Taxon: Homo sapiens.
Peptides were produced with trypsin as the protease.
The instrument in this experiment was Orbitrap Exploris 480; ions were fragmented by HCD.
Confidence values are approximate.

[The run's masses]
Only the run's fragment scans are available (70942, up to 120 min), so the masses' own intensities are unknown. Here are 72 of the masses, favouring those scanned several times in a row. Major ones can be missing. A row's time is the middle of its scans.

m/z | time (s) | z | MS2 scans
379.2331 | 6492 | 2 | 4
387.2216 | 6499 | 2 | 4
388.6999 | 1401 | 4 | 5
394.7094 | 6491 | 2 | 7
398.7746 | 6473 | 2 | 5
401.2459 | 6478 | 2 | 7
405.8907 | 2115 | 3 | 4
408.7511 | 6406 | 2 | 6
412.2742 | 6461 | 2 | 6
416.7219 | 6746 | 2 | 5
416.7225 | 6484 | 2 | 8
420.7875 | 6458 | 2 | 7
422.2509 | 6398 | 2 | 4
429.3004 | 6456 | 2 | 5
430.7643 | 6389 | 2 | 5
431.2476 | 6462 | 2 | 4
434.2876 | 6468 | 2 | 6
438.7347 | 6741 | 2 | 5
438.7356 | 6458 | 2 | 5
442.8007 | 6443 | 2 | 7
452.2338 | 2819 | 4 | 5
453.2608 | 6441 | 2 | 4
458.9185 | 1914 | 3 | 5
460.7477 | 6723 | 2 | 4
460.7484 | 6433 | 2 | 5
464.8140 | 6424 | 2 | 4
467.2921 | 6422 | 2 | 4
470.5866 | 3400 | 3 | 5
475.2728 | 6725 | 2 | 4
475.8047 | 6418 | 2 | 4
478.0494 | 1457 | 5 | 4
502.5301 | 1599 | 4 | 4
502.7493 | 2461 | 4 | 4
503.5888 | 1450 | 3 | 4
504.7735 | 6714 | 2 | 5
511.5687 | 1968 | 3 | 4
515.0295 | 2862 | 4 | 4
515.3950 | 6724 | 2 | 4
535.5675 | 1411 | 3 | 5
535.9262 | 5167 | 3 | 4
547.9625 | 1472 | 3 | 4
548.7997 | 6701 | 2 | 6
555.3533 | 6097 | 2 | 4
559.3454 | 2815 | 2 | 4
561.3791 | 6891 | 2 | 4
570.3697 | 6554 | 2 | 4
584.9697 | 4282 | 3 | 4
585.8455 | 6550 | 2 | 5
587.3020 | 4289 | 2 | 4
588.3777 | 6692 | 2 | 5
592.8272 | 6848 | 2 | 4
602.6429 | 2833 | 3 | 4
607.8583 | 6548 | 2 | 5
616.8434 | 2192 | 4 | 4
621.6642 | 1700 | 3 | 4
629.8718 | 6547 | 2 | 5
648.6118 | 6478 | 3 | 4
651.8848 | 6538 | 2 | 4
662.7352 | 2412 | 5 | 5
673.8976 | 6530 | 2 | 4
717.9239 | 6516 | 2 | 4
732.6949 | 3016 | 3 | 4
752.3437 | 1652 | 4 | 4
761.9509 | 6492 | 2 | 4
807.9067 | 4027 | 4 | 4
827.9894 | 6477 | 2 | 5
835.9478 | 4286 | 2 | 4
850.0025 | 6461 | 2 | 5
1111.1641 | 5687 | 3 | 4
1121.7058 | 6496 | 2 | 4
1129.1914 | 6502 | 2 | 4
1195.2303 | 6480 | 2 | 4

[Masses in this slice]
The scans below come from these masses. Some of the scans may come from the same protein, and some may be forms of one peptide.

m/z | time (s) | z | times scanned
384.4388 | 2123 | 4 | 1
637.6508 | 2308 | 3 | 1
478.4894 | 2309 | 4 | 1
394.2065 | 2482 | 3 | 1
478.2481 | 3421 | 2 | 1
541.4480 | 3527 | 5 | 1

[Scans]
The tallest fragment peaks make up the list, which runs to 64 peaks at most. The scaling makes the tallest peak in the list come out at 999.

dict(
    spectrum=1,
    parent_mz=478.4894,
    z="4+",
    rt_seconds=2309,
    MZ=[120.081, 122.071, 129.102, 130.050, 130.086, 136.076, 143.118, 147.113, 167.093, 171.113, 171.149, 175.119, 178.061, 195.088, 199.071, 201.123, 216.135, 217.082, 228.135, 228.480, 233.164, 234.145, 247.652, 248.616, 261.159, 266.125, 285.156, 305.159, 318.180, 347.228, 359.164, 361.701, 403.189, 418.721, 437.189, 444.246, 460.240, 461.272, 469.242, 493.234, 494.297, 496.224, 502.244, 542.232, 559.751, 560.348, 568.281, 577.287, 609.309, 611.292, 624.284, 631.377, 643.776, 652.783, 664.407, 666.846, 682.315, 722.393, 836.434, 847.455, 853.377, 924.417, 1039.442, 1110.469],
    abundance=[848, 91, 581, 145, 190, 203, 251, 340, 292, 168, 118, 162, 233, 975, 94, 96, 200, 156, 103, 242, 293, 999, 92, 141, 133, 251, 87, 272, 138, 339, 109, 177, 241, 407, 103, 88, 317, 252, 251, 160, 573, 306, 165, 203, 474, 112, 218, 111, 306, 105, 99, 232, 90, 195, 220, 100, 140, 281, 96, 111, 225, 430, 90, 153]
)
Fragment ions: y1 +K = 147.113; y2 +S = 234.145; y3 +I = 347.228; y4 +F = 494.297; y4++ = 247.652; y6 +GI = 664.407; b2 +GH = 195.088; b3 +A = 266.125; b5 +GN = 437.189; b8++ +PRD = 403.189; b10++ +PT = 502.244; b11++ +D = 559.751; b13++ +EG = 652.783; y1-H2O = 129.102; y1-NH3 = 130.086; y2-H2O = 216.135; b10-H2O++ = 493.234; b13-H2O++ = 643.776; a2 = 167.093; int(GI-CO) = 143.118; int(GI) = 171.113; int(TD-H2O) = 199.071; int(IS) = 201.123; int(TD) = 217.082; int(IF-CO) = 233.164; int(IF) = 261.159; int(GIF) = 318.180; int(PRDPTD) = 682.315; F immonium = 120.081
Possible sequences:
  GHAGNPRDPTDEGIFISK | 0.99
From: Protein scribble homolog (SCRIB, Q14160)
Probably mixed in: RSDHLINTESEAVNLSK [z=4] - b3 = 359.164; y4 = 461.272; b4 = 496.224; b5 = 609.309; y6 = 631.377; b6 = 722.393; b7 = 836.434; y8 = 847.455

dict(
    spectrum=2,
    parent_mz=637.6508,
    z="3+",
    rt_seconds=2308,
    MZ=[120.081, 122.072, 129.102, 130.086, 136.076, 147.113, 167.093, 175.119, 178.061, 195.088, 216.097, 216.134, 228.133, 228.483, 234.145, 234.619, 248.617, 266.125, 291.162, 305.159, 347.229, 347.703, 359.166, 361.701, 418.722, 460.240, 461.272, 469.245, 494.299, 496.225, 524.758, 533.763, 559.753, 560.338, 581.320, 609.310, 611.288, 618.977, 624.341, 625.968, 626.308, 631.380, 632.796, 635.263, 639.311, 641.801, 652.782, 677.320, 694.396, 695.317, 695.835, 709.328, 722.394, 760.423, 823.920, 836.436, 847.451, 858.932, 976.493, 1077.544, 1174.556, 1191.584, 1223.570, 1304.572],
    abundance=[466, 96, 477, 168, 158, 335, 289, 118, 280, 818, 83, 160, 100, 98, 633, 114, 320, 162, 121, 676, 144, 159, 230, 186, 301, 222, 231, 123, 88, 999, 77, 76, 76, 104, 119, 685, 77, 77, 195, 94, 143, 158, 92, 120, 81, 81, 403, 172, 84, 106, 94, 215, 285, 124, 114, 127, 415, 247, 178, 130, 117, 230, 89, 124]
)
The same neutral mass as scan 1, in a different charge state and at about the same time. Recurring here: scan 1's b2, b3, b11++, b13++, y1, y2, y3 and y4.
Fragment ions: y1 +K = 147.113; y2 +S = 234.145; y3 +I = 347.229; y4 +F = 494.299; y16++ = 858.932; b2 +GH = 195.088; b3 +A = 266.125; b11++ = 559.753; b13 +EG = 1304.572; b13++ = 652.782; b14++ +I = 709.328; y1-H2O = 129.102; y1-NH3 = 130.086; y2-H2O = 216.134; a2 = 167.093; F immonium = 120.081
Possible sequences:
  GHAGNPRDPTDEGIFISK | 0.90
From: Protein scribble homolog (SCRIB, Q14160)

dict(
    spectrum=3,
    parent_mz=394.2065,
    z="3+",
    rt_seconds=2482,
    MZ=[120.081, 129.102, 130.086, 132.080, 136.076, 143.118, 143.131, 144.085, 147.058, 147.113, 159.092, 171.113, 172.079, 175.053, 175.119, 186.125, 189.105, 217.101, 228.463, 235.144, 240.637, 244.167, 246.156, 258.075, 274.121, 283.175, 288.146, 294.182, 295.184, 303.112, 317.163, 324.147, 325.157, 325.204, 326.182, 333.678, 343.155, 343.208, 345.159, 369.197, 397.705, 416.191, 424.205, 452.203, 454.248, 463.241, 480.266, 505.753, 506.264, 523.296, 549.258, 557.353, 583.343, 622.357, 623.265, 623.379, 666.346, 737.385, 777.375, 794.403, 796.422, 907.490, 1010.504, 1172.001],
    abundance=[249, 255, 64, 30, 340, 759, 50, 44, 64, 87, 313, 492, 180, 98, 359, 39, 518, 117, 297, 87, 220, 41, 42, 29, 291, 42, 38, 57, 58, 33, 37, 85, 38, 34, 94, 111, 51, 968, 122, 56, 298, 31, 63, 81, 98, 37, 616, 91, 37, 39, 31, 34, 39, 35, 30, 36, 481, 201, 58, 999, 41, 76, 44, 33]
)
Fragment ions: y1 +R = 175.119; y2 +A = 246.156; y3 +P = 343.208; y4 +H = 480.266; y4++ = 240.637; y5 +W = 666.346; y5++ = 333.678; y6 +A = 737.385; y6++ = 369.197; y7 +G = 794.403; y7++ = 397.705; y8 +I = 907.490; y8++ = 454.248; y9 +C = 1010.504; y9++ = 505.753; b2 +VA = 171.113; b3 +C = 274.121; y3-NH3 = 326.182; y4-NH3 = 463.241; y7-NH3 = 777.375; a2 = 143.118; int(AC-CO) = 147.058; int(AC) = 175.053; int(CI-CO) = 189.105; int(CI) = 217.101; int(WH) = 324.147; int(ACIG) = 345.159; int(GAWH) = 452.203; W immonium = 159.092
Possible sequences:
  VACIGAWHPAR | 0.99
From: Large ribosomal subunit protein uL3 (RPL3, P39023) (or a close relative)

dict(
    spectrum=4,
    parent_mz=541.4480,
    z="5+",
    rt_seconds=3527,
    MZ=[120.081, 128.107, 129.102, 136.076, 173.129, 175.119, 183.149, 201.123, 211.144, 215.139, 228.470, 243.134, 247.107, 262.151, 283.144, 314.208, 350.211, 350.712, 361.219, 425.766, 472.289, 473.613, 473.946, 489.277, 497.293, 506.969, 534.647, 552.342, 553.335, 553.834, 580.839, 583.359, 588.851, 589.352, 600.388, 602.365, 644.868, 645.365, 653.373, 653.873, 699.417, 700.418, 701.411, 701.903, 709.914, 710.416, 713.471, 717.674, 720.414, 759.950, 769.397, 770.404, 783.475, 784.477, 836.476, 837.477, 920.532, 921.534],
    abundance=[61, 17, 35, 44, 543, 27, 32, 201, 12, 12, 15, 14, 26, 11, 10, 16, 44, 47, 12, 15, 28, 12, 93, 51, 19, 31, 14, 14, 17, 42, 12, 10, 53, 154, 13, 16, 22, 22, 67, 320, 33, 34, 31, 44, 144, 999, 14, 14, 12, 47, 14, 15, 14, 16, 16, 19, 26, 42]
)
Fragment ions: y1 +R = 175.119; y2 +S = 262.151; y4 +PI = 472.289; y5 +K = 600.388; y6 +L = 713.471; y7++ +H = 425.766; y5-NH3 = 583.359; a2 = 247.107; F immonium = 120.081; Y immonium = 136.076
Possible sequences:
  [-17.0265]-QYEMGECTRGGFCNFM[+15.9949]HLKPISR | 0.50
  [-17.0265]-QYEM[+15.9949]GECTRGGFCNFMHLKPISR | 0.40
The doubt is over which residue is modified.
From: Splicing factor U2AF 35 kDa subunit (U2AF1, Q01081)

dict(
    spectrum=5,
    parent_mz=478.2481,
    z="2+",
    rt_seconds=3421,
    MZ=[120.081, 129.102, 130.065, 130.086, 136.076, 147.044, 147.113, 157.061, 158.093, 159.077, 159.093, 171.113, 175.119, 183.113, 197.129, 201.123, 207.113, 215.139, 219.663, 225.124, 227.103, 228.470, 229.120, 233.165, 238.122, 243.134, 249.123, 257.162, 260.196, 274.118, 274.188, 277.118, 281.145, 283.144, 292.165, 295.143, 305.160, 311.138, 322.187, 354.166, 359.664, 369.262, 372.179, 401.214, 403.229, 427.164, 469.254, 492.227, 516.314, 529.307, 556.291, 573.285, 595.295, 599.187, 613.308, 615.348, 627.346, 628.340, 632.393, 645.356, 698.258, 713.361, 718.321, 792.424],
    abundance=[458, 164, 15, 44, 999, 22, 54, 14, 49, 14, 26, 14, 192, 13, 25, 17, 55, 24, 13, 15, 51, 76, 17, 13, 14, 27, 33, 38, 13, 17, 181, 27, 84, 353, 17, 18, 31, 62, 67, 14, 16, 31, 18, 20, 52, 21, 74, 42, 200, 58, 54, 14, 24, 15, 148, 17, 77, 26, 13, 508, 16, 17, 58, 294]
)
Fragment ions: y1 +R = 175.119; y2 +V = 274.188; y3 +E = 403.229; y4 +L = 516.314; y5 +E = 645.356; y6 +F = 792.424; b2 +YF = 311.138; y1-NH3 = 158.093; y2-NH3 = 257.162; y5-H2O = 627.346; a2 = 283.144; int(EL-CO) = 215.139; int(EL-H2O) = 225.124; int(EL) = 243.134; int(FE-CO) = 249.123; int(FE) = 277.118; int(ELE-H2O) = 354.166; int(ELE) = 372.179; F immonium = 120.081; Y immonium = 136.076
Possible sequences:
  YFELEVR | 0.95
From: Protein scribble homolog (SCRIB, Q14160)

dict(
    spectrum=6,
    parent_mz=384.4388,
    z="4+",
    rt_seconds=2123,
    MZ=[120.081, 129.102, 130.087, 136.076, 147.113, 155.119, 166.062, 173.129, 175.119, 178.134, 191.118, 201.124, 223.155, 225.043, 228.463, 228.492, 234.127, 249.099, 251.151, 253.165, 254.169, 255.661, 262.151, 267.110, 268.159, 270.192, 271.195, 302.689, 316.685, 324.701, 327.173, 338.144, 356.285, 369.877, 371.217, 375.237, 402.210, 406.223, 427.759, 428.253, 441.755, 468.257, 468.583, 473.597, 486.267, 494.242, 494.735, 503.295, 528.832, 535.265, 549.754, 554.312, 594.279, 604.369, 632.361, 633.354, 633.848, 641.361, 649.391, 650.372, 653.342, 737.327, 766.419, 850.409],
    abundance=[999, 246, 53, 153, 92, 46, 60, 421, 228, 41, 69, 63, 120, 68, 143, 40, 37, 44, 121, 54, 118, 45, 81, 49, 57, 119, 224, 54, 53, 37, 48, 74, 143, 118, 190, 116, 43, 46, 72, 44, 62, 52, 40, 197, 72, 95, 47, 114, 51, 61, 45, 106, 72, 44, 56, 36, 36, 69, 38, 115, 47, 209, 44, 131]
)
Fragment ions: y1 +R = 175.119; y3 +CK = 406.223; y4 +E = 535.265; y6 +SD = 737.327; y7 +I = 850.409; y8++ +H = 494.242; y10++ +AE = 594.279; b2 +TV = 201.124; y9-H2O++ = 549.754; a2 = 173.129; int(AEH) = 338.144; F immonium = 120.081
Possible sequences:
  TVFAEHISDECKR | 0.99
From: Large ribosomal subunit protein uL3 (RPL3, P39023)

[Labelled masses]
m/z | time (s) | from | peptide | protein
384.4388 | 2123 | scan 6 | TVFAEHISDECKR | RPL3
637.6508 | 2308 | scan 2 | GHAGNPRDPTDEGIFISK | SCRIB
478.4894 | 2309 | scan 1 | GHAGNPRDPTDEGIFISK | SCRIB
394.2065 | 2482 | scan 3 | VACIGAWHPAR | RPL3 (or a close relative)
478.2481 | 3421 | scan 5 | YFELEVR | SCRIB
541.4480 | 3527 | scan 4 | [-17.0265]-QYEMGECTRGGFCNFM[+15.9949]HLKPISR (site uncertain) | U2AF1

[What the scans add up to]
- Scans 1, 2 and 5: 2 peptides of Protein scribble homolog (SCRIB, Q14160). These scans cover residues 1121-1138 and 1360-1366 of its 1655 residues.
- Scans 3 and 6: 2 peptides of Large ribosomal subunit protein uL3 (RPL3, P39023). These scans cover residues 104-116 and 251-261 of its 403 residues. 1 of the peptides could also come from a close relative.